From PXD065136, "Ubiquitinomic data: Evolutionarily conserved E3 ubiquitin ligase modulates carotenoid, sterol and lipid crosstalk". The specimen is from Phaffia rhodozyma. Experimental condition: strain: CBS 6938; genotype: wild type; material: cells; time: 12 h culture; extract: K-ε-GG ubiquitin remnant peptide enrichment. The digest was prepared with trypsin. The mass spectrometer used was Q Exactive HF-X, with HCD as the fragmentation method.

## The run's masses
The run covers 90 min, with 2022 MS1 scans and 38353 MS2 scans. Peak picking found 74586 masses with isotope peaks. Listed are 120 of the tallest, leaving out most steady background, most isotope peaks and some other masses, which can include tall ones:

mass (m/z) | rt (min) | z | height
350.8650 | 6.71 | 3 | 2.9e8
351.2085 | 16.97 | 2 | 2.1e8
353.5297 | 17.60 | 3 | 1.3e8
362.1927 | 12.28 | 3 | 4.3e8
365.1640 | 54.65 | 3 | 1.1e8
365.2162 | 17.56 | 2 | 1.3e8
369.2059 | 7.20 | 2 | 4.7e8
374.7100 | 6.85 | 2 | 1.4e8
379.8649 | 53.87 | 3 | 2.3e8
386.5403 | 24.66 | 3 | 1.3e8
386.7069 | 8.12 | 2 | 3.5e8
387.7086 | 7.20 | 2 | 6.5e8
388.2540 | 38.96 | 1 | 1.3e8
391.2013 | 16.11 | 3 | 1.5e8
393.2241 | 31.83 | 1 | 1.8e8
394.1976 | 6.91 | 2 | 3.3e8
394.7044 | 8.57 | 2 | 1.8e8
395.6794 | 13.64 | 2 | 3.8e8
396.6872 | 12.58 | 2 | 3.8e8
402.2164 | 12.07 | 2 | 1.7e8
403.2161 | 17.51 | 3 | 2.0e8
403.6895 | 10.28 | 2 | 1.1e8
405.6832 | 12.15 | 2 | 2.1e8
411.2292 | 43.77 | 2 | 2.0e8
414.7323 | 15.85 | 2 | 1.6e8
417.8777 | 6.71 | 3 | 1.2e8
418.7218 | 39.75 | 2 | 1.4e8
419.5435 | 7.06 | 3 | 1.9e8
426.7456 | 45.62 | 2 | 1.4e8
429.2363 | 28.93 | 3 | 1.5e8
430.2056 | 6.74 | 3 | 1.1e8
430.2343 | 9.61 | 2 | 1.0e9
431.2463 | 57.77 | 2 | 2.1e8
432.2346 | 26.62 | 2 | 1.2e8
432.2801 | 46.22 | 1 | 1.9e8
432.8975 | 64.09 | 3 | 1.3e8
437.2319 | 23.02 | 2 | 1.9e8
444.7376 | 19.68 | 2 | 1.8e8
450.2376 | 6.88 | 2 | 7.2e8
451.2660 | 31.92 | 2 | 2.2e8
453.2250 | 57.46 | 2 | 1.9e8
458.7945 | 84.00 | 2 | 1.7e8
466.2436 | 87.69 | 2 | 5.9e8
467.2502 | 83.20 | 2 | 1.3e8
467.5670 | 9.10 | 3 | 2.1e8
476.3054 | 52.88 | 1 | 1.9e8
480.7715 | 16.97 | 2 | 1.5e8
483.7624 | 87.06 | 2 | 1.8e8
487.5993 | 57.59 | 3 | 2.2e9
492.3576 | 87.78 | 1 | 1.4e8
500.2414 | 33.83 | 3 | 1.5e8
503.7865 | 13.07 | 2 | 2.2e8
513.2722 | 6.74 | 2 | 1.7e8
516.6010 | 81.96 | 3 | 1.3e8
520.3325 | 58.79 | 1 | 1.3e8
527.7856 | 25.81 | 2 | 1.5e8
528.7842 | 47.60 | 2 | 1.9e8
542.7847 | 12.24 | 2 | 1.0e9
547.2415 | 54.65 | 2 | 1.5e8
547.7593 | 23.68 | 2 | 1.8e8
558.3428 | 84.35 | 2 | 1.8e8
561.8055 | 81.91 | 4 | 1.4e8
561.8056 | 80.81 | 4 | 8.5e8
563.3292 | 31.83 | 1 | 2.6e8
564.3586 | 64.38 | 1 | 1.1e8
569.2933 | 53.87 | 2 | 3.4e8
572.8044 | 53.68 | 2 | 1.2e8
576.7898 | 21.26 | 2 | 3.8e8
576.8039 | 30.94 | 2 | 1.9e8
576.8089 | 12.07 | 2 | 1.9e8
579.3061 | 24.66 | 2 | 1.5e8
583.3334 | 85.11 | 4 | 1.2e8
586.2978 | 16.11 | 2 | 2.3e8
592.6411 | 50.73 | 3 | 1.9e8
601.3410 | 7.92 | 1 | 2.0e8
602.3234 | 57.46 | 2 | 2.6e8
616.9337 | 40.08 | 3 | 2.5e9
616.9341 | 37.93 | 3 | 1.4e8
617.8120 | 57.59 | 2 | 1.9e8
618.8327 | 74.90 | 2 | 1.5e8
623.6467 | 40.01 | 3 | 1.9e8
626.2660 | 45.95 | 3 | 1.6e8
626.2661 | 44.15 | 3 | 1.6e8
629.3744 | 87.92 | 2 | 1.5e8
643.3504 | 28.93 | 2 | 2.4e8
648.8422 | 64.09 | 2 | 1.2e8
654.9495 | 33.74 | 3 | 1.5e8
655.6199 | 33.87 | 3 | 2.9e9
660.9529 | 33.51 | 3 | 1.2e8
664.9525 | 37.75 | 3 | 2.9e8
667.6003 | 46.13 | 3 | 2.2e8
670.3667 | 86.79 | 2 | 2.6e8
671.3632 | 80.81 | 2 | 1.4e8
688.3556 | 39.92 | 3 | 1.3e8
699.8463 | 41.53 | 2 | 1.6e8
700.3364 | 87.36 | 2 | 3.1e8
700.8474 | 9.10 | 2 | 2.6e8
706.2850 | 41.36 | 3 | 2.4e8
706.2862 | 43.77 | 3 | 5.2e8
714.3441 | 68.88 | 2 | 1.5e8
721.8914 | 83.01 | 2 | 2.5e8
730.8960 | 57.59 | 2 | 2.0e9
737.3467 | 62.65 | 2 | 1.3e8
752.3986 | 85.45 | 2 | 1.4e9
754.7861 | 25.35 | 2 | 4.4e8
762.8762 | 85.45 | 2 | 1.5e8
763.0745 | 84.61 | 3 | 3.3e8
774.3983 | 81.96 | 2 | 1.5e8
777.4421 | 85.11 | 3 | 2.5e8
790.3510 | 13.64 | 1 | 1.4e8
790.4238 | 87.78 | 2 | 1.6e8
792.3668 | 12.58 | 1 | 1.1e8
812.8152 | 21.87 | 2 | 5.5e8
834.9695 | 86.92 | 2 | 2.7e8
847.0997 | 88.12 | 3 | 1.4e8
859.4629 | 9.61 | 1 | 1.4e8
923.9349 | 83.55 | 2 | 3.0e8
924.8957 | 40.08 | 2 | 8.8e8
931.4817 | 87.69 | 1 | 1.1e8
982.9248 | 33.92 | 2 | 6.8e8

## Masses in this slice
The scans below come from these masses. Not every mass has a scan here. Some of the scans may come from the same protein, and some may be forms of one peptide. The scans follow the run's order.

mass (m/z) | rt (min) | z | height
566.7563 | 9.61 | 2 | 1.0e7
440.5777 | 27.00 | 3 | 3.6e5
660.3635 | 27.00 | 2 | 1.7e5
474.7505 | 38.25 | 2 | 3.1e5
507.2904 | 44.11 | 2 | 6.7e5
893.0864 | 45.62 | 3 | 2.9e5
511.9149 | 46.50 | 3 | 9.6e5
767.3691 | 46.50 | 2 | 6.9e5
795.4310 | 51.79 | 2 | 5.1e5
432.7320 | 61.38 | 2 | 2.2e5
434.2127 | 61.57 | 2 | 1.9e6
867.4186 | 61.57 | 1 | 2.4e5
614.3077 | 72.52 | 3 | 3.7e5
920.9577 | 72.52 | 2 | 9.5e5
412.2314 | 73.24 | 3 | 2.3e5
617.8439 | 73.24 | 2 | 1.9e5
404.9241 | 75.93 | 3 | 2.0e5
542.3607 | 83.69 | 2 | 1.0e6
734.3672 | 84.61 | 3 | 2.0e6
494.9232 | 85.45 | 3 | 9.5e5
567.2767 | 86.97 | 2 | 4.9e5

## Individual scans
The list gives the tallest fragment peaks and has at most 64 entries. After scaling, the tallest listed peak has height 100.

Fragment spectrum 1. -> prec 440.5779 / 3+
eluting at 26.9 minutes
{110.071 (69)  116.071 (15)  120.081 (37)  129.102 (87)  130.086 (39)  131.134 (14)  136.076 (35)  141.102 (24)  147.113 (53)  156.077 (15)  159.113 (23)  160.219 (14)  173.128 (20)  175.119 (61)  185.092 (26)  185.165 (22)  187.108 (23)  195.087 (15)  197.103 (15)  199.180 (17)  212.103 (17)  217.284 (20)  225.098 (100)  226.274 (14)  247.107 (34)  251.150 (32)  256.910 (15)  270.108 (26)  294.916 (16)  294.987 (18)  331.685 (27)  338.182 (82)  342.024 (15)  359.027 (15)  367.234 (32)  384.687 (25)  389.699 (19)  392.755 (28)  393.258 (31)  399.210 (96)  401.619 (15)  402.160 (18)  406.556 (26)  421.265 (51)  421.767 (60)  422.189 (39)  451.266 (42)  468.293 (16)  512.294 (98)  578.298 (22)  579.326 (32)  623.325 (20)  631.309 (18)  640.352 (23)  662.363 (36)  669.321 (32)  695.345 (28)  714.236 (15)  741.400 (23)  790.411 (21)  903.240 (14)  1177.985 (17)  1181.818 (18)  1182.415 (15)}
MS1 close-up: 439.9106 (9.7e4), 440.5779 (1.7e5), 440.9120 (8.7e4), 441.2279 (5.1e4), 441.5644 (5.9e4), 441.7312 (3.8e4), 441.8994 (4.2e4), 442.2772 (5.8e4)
Labelled peaks: y1+ = 175.119, y3+ = 399.210, y4+ = 512.294, y5+ = 640.352, y6+ = 741.400, b2+ = 225.098, b3+ = 338.182, b4+ = 451.266, b5+ = 579.326, y5-NH3+ = 623.325, b6-H2O+ = 662.363, b6-H2O++ = 331.685, a2+ = 197.103, H immonium = 110.071
Suggested sequence: SHLLQTQLSHR (0.99)

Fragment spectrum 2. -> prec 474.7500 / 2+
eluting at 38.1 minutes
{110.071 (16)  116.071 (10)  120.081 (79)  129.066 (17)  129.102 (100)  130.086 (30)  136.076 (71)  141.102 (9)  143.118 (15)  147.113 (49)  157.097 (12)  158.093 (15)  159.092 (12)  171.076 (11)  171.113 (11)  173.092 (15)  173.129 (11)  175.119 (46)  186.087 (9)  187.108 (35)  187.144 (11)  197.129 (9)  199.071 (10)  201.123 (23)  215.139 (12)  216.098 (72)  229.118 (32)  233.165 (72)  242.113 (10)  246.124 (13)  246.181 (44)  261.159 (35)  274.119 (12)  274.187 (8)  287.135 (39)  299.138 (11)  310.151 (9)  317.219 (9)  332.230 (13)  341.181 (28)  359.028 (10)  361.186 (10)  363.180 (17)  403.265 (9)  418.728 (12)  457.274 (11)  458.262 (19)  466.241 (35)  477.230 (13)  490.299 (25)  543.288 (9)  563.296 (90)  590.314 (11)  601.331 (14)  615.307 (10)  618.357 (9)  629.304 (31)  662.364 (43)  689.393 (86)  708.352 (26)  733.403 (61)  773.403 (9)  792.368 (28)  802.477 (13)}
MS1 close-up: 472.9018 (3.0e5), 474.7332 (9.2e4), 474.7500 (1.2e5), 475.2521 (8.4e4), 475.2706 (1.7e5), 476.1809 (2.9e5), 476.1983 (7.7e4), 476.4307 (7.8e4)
Labelled peaks: y1+ = 175.119, y3+ = 363.180, y5+ = 563.296, y6+ = 662.364, y7+ = 733.403, b2+ = 216.098, b3+ = 287.135, y1-NH3+ = 158.093, b2-NH3+ = 199.071, precursor-NH3++ = 466.241
Suggested sequence: TNAVSLGMR (0.98)

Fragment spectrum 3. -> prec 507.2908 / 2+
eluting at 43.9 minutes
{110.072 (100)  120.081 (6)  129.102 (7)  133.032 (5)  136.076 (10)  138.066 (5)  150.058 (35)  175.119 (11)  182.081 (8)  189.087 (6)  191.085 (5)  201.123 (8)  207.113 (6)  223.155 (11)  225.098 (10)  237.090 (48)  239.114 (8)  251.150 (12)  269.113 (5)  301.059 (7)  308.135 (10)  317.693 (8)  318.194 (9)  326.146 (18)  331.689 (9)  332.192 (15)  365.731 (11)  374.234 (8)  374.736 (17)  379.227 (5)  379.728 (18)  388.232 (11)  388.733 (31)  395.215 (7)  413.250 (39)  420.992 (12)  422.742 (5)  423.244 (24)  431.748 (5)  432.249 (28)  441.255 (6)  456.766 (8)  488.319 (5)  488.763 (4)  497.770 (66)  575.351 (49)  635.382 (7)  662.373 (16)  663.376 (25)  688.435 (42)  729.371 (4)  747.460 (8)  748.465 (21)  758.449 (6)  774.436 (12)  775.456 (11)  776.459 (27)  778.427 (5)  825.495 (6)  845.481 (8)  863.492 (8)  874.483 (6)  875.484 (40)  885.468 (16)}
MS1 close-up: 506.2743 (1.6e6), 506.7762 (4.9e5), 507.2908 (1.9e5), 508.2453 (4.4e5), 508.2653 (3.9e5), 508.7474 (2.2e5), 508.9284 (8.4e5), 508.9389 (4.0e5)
Labelled peaks: y1+ = 175.119, y4+ = 488.319, y5+ = 575.351, y6+ = 688.435, y7+ = 825.495, y7++ = 413.250, y8++ = 456.766, b2+ = 189.087, b3+ = 326.146, b3-H2O+ = 308.135, H immonium = 110.072
Suggested sequence: TSHLSLSLR (0.99)

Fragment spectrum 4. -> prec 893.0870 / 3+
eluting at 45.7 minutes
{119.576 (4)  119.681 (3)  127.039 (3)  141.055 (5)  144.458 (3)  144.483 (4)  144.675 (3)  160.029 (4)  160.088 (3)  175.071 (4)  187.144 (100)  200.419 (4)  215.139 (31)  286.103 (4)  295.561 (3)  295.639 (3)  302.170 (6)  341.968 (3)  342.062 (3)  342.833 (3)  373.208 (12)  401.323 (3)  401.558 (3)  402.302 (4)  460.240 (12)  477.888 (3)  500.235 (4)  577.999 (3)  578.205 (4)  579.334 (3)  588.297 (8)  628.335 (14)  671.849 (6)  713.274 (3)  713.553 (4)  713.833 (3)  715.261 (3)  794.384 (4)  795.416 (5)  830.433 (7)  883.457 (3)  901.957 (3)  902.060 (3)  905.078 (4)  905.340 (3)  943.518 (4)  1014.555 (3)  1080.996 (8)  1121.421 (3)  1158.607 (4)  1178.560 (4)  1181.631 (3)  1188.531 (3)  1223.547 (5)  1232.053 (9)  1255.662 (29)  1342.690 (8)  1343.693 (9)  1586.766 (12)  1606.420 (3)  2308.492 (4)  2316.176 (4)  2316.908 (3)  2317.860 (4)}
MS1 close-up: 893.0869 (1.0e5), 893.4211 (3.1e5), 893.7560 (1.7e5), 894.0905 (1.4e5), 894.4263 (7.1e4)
Labelled peaks: y3+ = 373.208, y4+ = 460.240, y5+ = 588.297, y6+ = 830.433, y7+ = 943.518, y8+ = 1014.555, y10+ = 1158.607, y11+ = 1255.662, y11++ = 628.335, y12+ = 1342.690, y12++ = 671.849, y14+ = 1586.766, y22++ = 1188.531, y23++ = 1232.053, b2+ = 215.139, b3+ = 302.170, y23-NH3++ = 1223.547, b5-H2O+ = 500.235, a2+ = 187.144, int(SS) = 175.071, y12+ M+1 = 1343.693
Suggested sequence: TISSEGSSDQVDESPGSALK(+114.04)QSPEK (0.99)

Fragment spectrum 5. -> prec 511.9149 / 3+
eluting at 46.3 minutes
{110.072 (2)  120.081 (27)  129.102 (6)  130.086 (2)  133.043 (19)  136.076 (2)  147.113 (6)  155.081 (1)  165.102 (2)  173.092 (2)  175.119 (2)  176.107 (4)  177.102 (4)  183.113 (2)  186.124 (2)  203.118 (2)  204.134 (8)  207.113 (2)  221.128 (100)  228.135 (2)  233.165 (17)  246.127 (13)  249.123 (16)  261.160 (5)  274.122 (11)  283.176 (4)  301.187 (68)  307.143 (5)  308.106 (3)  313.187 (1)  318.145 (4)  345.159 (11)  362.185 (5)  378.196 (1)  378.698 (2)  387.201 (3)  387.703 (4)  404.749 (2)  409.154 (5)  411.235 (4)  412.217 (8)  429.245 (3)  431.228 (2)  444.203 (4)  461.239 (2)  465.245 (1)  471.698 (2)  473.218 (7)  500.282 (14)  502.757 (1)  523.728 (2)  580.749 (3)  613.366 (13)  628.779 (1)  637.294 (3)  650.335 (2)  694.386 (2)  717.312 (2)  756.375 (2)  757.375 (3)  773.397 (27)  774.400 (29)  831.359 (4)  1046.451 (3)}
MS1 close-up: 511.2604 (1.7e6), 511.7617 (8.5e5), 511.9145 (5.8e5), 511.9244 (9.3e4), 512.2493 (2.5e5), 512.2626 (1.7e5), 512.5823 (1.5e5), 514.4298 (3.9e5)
Labelled peaks: y1+ = 147.113, y2+ = 307.143, y3+ = 444.203, y5+ = 717.312, y6+ = 831.359, y8+ = 1046.451, y8++ = 523.728, y9++ = 580.749, y10++ = 637.294, b2+ = 261.160, y1-H2O+ = 129.102, y1-NH3+ = 130.086, y7-NH3++ = 471.698, y10-NH3++ = 628.779, a2+ = 233.165, H immonium = 110.072, F immonium = 120.081, C(cam) immonium = 133.043
Suggested sequence: FIINSQNC(+57.02)IHC(+57.02)K (0.99)
Apparently also in the isolation window: TFC(+57.02)LAQPGK (2+, m/z 511.26): y2+ = 204.134, b2+ = 249.123, y3+ = 301.187, b3+ = 409.154, y4+ = 429.245, y5+ = 500.282, y6+ = 613.366, y7+ = 773.397

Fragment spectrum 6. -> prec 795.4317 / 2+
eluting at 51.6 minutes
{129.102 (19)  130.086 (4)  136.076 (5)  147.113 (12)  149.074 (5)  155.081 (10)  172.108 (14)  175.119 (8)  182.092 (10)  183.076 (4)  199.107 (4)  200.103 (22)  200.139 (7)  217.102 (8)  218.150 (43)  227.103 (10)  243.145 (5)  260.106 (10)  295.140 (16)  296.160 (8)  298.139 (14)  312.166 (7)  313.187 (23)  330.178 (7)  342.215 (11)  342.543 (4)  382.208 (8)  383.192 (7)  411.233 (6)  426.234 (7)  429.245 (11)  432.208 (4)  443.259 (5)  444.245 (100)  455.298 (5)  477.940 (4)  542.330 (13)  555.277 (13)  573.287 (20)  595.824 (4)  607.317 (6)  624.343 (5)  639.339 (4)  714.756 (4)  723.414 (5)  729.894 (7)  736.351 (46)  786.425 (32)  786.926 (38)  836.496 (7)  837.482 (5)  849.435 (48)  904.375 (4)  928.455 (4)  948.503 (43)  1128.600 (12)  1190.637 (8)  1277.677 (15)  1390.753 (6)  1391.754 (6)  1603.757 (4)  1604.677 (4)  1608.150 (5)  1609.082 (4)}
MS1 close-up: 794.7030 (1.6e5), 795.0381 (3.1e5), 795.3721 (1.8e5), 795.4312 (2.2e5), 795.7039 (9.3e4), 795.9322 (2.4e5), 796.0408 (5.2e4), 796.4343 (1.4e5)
Labelled peaks: y1+ = 147.113, y6+ = 736.351, y9+ = 1190.637, y9++ = 595.824, b2+ = 200.139, y1-H2O+ = 129.102, y1-NH3+ = 130.086, b4-H2O+ = 382.208, b4-NH3+ = 383.192, b7-H2O+ = 836.496, b7-NH3+ = 837.482, precursor-H2O++ = 786.425, int(LK(+114.04)V) = 455.298, precursor-H2O++ M+1 = 786.926
Suggested sequence: AKAELK(+114.04)VETDPFK (0.45)

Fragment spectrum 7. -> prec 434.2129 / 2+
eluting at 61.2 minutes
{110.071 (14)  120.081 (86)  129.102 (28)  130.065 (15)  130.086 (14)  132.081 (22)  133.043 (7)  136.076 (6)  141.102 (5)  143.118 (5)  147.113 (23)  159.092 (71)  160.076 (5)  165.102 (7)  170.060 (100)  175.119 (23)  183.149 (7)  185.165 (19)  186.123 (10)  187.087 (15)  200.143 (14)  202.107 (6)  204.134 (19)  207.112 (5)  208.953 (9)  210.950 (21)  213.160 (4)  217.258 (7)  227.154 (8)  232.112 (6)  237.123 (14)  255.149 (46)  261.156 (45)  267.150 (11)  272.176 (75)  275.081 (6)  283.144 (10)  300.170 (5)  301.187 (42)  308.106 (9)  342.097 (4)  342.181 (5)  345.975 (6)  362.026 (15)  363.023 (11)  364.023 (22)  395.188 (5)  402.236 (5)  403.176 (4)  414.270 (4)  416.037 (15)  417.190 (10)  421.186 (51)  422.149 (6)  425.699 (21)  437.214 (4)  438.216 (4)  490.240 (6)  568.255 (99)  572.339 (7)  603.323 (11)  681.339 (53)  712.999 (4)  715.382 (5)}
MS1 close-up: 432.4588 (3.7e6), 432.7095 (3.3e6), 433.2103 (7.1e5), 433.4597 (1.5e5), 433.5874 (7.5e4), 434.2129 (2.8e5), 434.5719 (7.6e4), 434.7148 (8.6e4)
Labelled peaks: y1+ = 147.113, y2+ = 204.134, y3+ = 261.156, y4+ = 421.186, y5+ = 568.255, y6+ = 681.339, b2+ = 300.170, y1-H2O+ = 129.102, y1-NH3+ = 130.086, y2-H2O+ = 186.123, y4-H2O+ = 403.176, a2+ = 272.176, precursor-NH3++ = 425.699, int(C(+57.02)GG) = 275.081, int(FC(+57.02)) = 308.106, int(FC(+57.02)GG) = 422.149, F immonium = 120.081, C(cam) immonium = 133.043, W immonium = 159.092
Suggested sequence: WIFC(+57.02)GGK (0.99)

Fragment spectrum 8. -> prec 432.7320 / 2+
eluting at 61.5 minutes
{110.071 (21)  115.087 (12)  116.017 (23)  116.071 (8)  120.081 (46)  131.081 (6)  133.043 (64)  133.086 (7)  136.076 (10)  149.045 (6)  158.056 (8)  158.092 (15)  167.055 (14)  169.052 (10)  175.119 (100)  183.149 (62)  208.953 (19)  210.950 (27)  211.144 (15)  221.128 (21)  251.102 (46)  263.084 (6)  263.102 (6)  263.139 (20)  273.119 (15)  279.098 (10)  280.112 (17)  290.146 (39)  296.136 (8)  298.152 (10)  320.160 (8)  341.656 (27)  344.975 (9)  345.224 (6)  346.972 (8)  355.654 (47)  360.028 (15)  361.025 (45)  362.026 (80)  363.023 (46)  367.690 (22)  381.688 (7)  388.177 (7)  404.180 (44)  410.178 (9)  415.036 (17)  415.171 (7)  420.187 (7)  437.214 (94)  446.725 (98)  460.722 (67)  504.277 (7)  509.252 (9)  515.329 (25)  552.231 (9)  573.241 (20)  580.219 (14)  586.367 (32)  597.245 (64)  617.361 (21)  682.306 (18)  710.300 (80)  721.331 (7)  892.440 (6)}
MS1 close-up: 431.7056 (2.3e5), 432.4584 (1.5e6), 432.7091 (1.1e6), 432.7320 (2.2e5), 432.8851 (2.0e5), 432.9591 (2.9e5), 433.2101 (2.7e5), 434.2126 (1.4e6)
Labelled peaks: y1+ = 175.119, y3+ = 345.224, y5+ = 515.329, y6+ = 586.367, b2+ = 279.098, y1-NH3+ = 158.092, a2+ = 251.102, Y immonium = 136.076
Suggested sequence: DYAGLLGR (0.80); alternatively YDALLNR (0.05)
More than one peptide fits the precursor and some of the fragments.
Apparently also in the isolation window: SAHNYHPLPIC(+57.02)FDR (4+, m/z 432.46): y2+ = 290.146, b3+ = 296.136, b4+ = 410.178, y3+ = 437.214, b5+ = 573.241, y4+ = 597.245, b6+ = 710.300

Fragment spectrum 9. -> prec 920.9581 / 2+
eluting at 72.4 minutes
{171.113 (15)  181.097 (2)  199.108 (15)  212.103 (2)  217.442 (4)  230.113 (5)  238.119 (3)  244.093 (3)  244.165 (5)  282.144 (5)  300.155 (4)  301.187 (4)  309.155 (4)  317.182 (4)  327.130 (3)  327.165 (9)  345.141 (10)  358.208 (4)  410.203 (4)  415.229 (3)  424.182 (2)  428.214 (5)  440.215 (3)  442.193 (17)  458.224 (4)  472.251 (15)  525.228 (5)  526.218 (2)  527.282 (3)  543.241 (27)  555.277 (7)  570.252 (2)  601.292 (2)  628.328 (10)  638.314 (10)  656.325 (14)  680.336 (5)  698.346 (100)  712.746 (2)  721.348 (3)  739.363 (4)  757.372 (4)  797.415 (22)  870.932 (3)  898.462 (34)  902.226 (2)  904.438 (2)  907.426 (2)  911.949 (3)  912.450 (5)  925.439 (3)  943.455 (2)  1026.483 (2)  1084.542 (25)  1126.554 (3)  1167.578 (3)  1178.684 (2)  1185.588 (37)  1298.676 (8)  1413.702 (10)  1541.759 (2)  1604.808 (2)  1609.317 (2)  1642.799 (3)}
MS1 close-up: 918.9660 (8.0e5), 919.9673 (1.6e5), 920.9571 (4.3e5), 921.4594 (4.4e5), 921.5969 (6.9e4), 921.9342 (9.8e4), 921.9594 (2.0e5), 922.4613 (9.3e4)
Labelled peaks: y2+ = 244.165, y3+ = 301.187, y4+ = 358.208, y5+ = 415.229, y6+ = 472.251, y7+ = 601.292, y8+ = 698.346, y9+ = 797.415, y10+ = 898.462, y11+ = 1084.542, y12+ = 1185.588, y13+ = 1298.676, y14+ = 1413.702, y15+ = 1541.759, y16+ = 1642.799, b2+ = 199.108, b3+ = 300.155, b4+ = 428.214, b5+ = 543.241, b6+ = 656.325, b7+ = 757.372, b8+ = 943.455, y8-H2O+ = 680.336, y12-H2O+ = 1167.578, b2-H2O+ = 181.097, b3-H2O+ = 282.144, b4-H2O+ = 410.203, b5-H2O+ = 525.228, b5-NH3+ = 526.218, b6-H2O+ = 638.314, b7-H2O+ = 739.363, b8-H2O+ = 925.439, b9-H2O+ = 1026.483, a2+ = 171.113, a6+ = 628.328, precursor-H2O++ = 911.949, precursor-NH3++ = 912.450, int(GGP) = 212.103, int(TQ) = 230.113, int(QD) = 244.093, int(PTQ-H2O) = 309.155, int(TQD-H2O) = 327.130, int(PTQ) = 327.165, int(TQD) = 345.141, int(PTQD) = 442.193, int(TQDI) = 458.224, int(PTQDI) = 555.277
Suggested sequence: TPTQDITWTVPEGGGGPK (0.99)

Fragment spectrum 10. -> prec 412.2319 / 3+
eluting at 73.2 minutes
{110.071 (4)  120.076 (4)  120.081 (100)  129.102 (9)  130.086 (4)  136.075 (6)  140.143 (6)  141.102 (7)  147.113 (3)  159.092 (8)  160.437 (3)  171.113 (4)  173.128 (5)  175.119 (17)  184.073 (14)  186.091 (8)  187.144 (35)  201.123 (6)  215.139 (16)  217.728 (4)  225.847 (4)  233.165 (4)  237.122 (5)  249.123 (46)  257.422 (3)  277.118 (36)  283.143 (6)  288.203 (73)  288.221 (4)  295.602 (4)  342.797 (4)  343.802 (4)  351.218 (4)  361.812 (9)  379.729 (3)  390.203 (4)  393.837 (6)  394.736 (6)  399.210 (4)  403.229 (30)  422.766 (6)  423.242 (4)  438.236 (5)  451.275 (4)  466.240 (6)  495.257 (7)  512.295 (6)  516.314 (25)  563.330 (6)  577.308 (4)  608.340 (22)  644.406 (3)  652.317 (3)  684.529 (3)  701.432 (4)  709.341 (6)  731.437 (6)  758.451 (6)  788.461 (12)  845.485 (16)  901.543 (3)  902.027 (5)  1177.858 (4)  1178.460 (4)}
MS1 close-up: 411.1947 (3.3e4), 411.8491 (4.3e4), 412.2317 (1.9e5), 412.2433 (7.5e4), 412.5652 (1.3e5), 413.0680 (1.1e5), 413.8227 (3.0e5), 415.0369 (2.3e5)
Labelled peaks: y1+ = 175.119, y2+ = 288.203, y3+ = 403.229, y4+ = 516.314, y5+ = 758.451, y5++ = 379.729, y6+ = 845.485, y6++ = 423.242, b2+ = 277.118, b3+ = 390.203, a2+ = 249.123, int(IS-CO) = 173.128, int(IS) = 201.123, F immonium = 120.081
Suggested sequence: FEISK(+114.04)LDLR (0.99)

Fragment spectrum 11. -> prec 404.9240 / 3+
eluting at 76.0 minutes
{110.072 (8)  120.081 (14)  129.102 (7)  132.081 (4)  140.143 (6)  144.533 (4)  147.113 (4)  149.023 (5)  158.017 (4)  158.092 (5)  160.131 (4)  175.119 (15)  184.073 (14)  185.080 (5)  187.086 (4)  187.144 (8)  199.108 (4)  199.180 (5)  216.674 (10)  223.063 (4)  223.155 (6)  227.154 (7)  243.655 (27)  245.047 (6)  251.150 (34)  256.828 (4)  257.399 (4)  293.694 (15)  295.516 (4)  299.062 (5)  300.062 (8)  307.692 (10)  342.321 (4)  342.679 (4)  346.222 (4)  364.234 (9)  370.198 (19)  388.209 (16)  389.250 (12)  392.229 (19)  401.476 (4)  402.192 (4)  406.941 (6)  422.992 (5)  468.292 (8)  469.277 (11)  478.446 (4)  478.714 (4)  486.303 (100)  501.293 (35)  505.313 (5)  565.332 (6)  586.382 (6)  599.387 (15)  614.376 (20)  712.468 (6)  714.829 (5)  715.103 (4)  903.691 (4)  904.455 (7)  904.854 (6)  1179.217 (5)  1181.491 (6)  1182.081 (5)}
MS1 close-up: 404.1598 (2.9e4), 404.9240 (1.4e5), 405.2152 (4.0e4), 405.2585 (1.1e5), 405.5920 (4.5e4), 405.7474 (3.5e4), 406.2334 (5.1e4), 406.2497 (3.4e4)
Labelled peaks: y1+ = 175.119, y3+ = 389.250, y4+ = 486.303, y4++ = 243.655, y5+ = 599.387, y6+ = 712.468, b2+ = 251.150, b3+ = 388.209, b4+ = 501.293, b5+ = 614.376, b5++ = 307.692, b6++ = 364.234, y1-NH3+ = 158.092, y4-H2O+ = 468.292, y4-NH3+ = 469.277, b3-H2O+ = 370.198, a2+ = 223.155, a5+ = 586.382, int(PT) = 199.108, H immonium = 110.072
Suggested sequence: HLHLLIPTLR (0.99)

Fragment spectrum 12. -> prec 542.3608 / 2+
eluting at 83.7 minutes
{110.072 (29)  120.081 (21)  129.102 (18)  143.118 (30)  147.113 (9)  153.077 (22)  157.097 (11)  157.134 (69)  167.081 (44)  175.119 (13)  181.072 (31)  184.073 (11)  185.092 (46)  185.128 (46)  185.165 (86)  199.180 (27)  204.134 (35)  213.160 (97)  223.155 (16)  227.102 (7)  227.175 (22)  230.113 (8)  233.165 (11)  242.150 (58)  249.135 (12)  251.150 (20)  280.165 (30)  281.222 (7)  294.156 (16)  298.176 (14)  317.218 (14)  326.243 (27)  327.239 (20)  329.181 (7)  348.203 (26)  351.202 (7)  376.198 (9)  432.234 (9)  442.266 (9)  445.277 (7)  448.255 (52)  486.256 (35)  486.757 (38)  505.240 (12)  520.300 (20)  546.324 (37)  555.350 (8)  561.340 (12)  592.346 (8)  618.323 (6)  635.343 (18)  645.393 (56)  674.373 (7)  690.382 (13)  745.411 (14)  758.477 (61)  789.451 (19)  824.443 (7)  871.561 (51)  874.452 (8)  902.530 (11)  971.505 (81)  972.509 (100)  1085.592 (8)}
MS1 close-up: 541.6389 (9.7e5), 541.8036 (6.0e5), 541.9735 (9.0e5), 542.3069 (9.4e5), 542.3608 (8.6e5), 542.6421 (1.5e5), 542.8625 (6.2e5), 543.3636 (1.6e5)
Labelled peaks: y1+ = 147.113, y2+ = 204.134, y3+ = 317.218, y4+ = 445.277, y5+ = 546.324, y6+ = 645.393, y7+ = 758.477, y8+ = 871.561, b2+ = 213.160, b3+ = 326.243, y1-H2O+ = 129.102, a2+ = 185.165, int(VTQ) = 329.181, int(LVTQ) = 442.266
Suggested sequence: VLILVTQLGK (0.99)

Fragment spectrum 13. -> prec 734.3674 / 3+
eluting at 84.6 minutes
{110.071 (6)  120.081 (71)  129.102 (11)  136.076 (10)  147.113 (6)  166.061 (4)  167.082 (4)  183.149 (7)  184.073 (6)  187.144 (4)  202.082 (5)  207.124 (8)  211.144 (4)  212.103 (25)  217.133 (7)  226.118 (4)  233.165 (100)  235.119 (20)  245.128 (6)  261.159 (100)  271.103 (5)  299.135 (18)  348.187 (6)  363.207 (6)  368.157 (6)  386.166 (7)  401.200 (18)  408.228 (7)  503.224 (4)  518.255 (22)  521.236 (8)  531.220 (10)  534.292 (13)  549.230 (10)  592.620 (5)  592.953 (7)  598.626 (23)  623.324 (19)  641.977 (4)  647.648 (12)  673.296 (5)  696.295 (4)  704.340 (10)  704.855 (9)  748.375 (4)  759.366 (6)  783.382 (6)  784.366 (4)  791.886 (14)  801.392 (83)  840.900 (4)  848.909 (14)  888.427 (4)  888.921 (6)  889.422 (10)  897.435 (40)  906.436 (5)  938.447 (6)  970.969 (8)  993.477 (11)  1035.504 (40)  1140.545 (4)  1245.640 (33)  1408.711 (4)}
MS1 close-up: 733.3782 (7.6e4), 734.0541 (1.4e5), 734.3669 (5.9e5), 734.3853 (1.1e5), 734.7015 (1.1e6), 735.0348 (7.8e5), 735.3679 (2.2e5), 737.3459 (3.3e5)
Labelled peaks: y1+ = 147.113, y3+ = 348.187, y6+ = 704.340, y7+ = 801.392, y7++ = 401.200, y8+ = 938.447, y9+ = 1035.504, y9++ = 518.255, y11+ = 1245.640, y11++ = 623.324, y12+ = 1408.711, y12++ = 704.855, y13++ = 748.375, y14++ = 791.886, y15++ = 848.909, y16++ = 897.435, y16+++ = 598.626, y17+++ = 647.648, b2+ = 261.159, b3+ = 408.228, b17++ = 970.969, y1-H2O+ = 129.102, y7-H2O+ = 783.382, y7-NH3+ = 784.366, y16-H2O++ = 888.427, y16-NH3++ = 888.921, a2+ = 233.165, int(PI-CO) = 183.149, int(NS-H2O) = 184.073, int(NS) = 202.082, int(PH-CO) = 207.124, int(PI) = 211.144, int(PN) = 212.103, int(FP-CO) = 217.133, int(PQ) = 226.118, int(PH) = 235.119, int(FP) = 245.128, int(PNS) = 299.135, int(PNSS) = 386.166, int(PNSSY) = 549.230, H immonium = 110.071, F immonium = 120.081, Y immonium = 136.076, y16-NH3++ M+1 = 889.422
Suggested sequence: FLFPNSSYPIPHPPQMSNK (0.99)

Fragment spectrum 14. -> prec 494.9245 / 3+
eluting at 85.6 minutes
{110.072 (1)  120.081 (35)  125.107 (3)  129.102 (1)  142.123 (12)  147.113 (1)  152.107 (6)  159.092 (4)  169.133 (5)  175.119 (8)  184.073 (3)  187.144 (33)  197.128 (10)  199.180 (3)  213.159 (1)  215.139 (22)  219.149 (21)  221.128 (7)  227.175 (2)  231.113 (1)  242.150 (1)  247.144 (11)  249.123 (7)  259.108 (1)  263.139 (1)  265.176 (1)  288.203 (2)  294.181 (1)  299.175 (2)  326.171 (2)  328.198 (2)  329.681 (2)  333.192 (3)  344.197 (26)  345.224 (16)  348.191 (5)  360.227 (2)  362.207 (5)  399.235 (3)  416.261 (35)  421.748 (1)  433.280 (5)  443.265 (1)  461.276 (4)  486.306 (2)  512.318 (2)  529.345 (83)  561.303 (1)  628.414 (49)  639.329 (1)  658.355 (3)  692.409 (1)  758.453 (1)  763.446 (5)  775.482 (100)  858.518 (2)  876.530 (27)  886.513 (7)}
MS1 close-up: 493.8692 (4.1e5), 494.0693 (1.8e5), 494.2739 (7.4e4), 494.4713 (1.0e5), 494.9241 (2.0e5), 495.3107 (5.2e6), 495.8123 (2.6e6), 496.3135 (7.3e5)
Labelled peaks: y1+ = 147.113, y2+ = 333.192, y4+ = 561.303, y5+ = 658.355, y5++ = 329.681, b2+ = 213.159, b6+ = 639.329, y1-H2O+ = 129.102, H immonium = 110.072, W immonium = 159.092
Suggested sequence: VIHTMGWPLDWK (0.90)

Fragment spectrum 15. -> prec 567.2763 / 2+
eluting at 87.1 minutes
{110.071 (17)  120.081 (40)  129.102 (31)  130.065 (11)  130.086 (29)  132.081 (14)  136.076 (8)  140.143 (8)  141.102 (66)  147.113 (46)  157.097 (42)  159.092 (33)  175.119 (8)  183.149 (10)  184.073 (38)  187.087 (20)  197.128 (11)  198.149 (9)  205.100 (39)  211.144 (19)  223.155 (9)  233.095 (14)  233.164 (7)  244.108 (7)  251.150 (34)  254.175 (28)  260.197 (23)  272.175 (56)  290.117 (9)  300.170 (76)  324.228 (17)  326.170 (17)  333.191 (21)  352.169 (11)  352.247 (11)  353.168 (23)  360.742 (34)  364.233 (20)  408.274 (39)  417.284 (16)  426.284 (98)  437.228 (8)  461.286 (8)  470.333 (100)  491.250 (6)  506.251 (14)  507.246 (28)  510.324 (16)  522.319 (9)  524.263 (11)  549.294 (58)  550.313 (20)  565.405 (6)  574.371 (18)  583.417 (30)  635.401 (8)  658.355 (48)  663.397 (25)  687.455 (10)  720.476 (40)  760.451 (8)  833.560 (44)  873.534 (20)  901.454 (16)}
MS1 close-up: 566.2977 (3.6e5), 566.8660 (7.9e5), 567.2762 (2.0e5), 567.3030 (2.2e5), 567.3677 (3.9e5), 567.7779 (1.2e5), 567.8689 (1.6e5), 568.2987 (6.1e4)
Compared with scan 14, this peptide measures about 349.21 Da lighter. Shared peaks include scan 14's y1+, y2+ and y5+. Shifted by that mass: scan 14's b6+ to 290.117 (b3+ here).
Labelled peaks: y1+ = 147.113, y2+ = 333.191, y5+ = 658.355, y7+ = 901.454, b2+ = 233.095, b3+ = 290.117, y1-H2O+ = 129.102, y1-NH3+ = 130.086, a2+ = 205.100, W immonium = 159.092
Suggested sequence: TMGWPLDWK (0.70)

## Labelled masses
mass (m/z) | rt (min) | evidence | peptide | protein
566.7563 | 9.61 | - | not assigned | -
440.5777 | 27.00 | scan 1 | SHLLQTQLSHR | Nuclear pore complex, p54 component (Sc Nup57) (A0A0F7ST68)
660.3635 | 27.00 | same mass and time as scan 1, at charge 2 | SHLLQTQLSHR | Nuclear pore complex, p54 component (Sc Nup57) (A0A0F7ST68)
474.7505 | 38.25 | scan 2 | TNAVSLGMR | RTA-like protein (A0A0F7SMH4)
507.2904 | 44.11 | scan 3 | TSHLSLSLR | Nuclear pore complex, p54 component (Sc Nup57) (A0A0F7ST68)
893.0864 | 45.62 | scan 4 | TISSEGSSDQVDESPGSALK(+114.04)QSPEK | RTA-like protein (A0A0F7SMH4)
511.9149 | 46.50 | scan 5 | FIINSQNC(+57.02)IHC(+57.02)K | Electron transfer flavoprotein-ubiquinone oxidoreductase (A0A0F7SNN6)
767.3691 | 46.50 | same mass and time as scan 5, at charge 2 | FIINSQNC(+57.02)IHC(+57.02)K | Electron transfer flavoprotein-ubiquinone oxidoreductase (A0A0F7SNN6)
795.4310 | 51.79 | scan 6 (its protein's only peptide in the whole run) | AKAELK(+114.04)VETDPFK (only a guess) | DNA polymerase (A0A0F7SEI7), if the peptide is right (rests on one peptide)
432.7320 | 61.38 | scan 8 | DYAGLLGR (uncertain) | Electron transfer flavoprotein-ubiquinone oxidoreductase (A0A0F7SNN6), if the peptide is right
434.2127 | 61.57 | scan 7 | WIFC(+57.02)GGK | Arsenical pump-driving atpase (A0A0F7SLX5)
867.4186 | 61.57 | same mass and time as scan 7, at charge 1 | WIFC(+57.02)GGK | Arsenical pump-driving atpase (A0A0F7SLX5)
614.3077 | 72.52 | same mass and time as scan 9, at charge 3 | TPTQDITWTVPEGGGGPK | Electron transfer flavoprotein-ubiquinone oxidoreductase (A0A0F7SNN6)
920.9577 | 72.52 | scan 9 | TPTQDITWTVPEGGGGPK | Electron transfer flavoprotein-ubiquinone oxidoreductase (A0A0F7SNN6)
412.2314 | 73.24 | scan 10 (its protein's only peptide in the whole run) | FEISK(+114.04)LDLR | Diphthamide biosynthesis protein 3 (A0A0F7SPT8) (rests on one peptide)
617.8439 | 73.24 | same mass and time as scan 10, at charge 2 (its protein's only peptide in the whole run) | FEISK(+114.04)LDLR | Diphthamide biosynthesis protein 3 (A0A0F7SPT8) (rests on one peptide)
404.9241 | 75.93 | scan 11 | HLHLLIPTLR | Nuclear pore complex, p54 component (Sc Nup57) (A0A0F7ST68)
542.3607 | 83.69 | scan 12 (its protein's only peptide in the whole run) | VLILVTQLGK | Uncharacterized conserved protein (A0A0F7SLD6) (rests on one peptide)
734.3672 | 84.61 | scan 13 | FLFPNSSYPIPHPPQMSNK | Electron transfer flavoprotein-ubiquinone oxidoreductase (A0A0F7SNN6)
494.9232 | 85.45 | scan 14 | VIHTMGWPLDWK | Electron transfer flavoprotein-ubiquinone oxidoreductase (A0A0F7SNN6)
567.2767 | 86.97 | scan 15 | TMGWPLDWK (uncertain) | Electron transfer flavoprotein-ubiquinone oxidoreductase (A0A0F7SNN6), if the peptide is right

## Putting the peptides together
- Scans 1, 3 and 11: 3 peptides of Nuclear pore complex, p54 component (Sc Nup57) (A0A0F7ST68, Phaffia rhodozyma). These scans cover residues 335-343, 347-357 and 364-373 of its 496 residues.
- Scans 2 and 4: 2 peptides of RTA-like protein (A0A0F7SMH4, Phaffia rhodozyma). These scans cover residues 196-220 and 300-308 of its 314 residues.
- Scans 5, 9, 13 and 14: 4 peptides of Electron transfer flavoprotein-ubiquinone oxidoreductase (A0A0F7SNN6, Phaffia rhodozyma). These scans cover residues 145-163, 286-297, 582-593 and 599-616 of its 620 residues. Scans 8 and 15 may belong here too.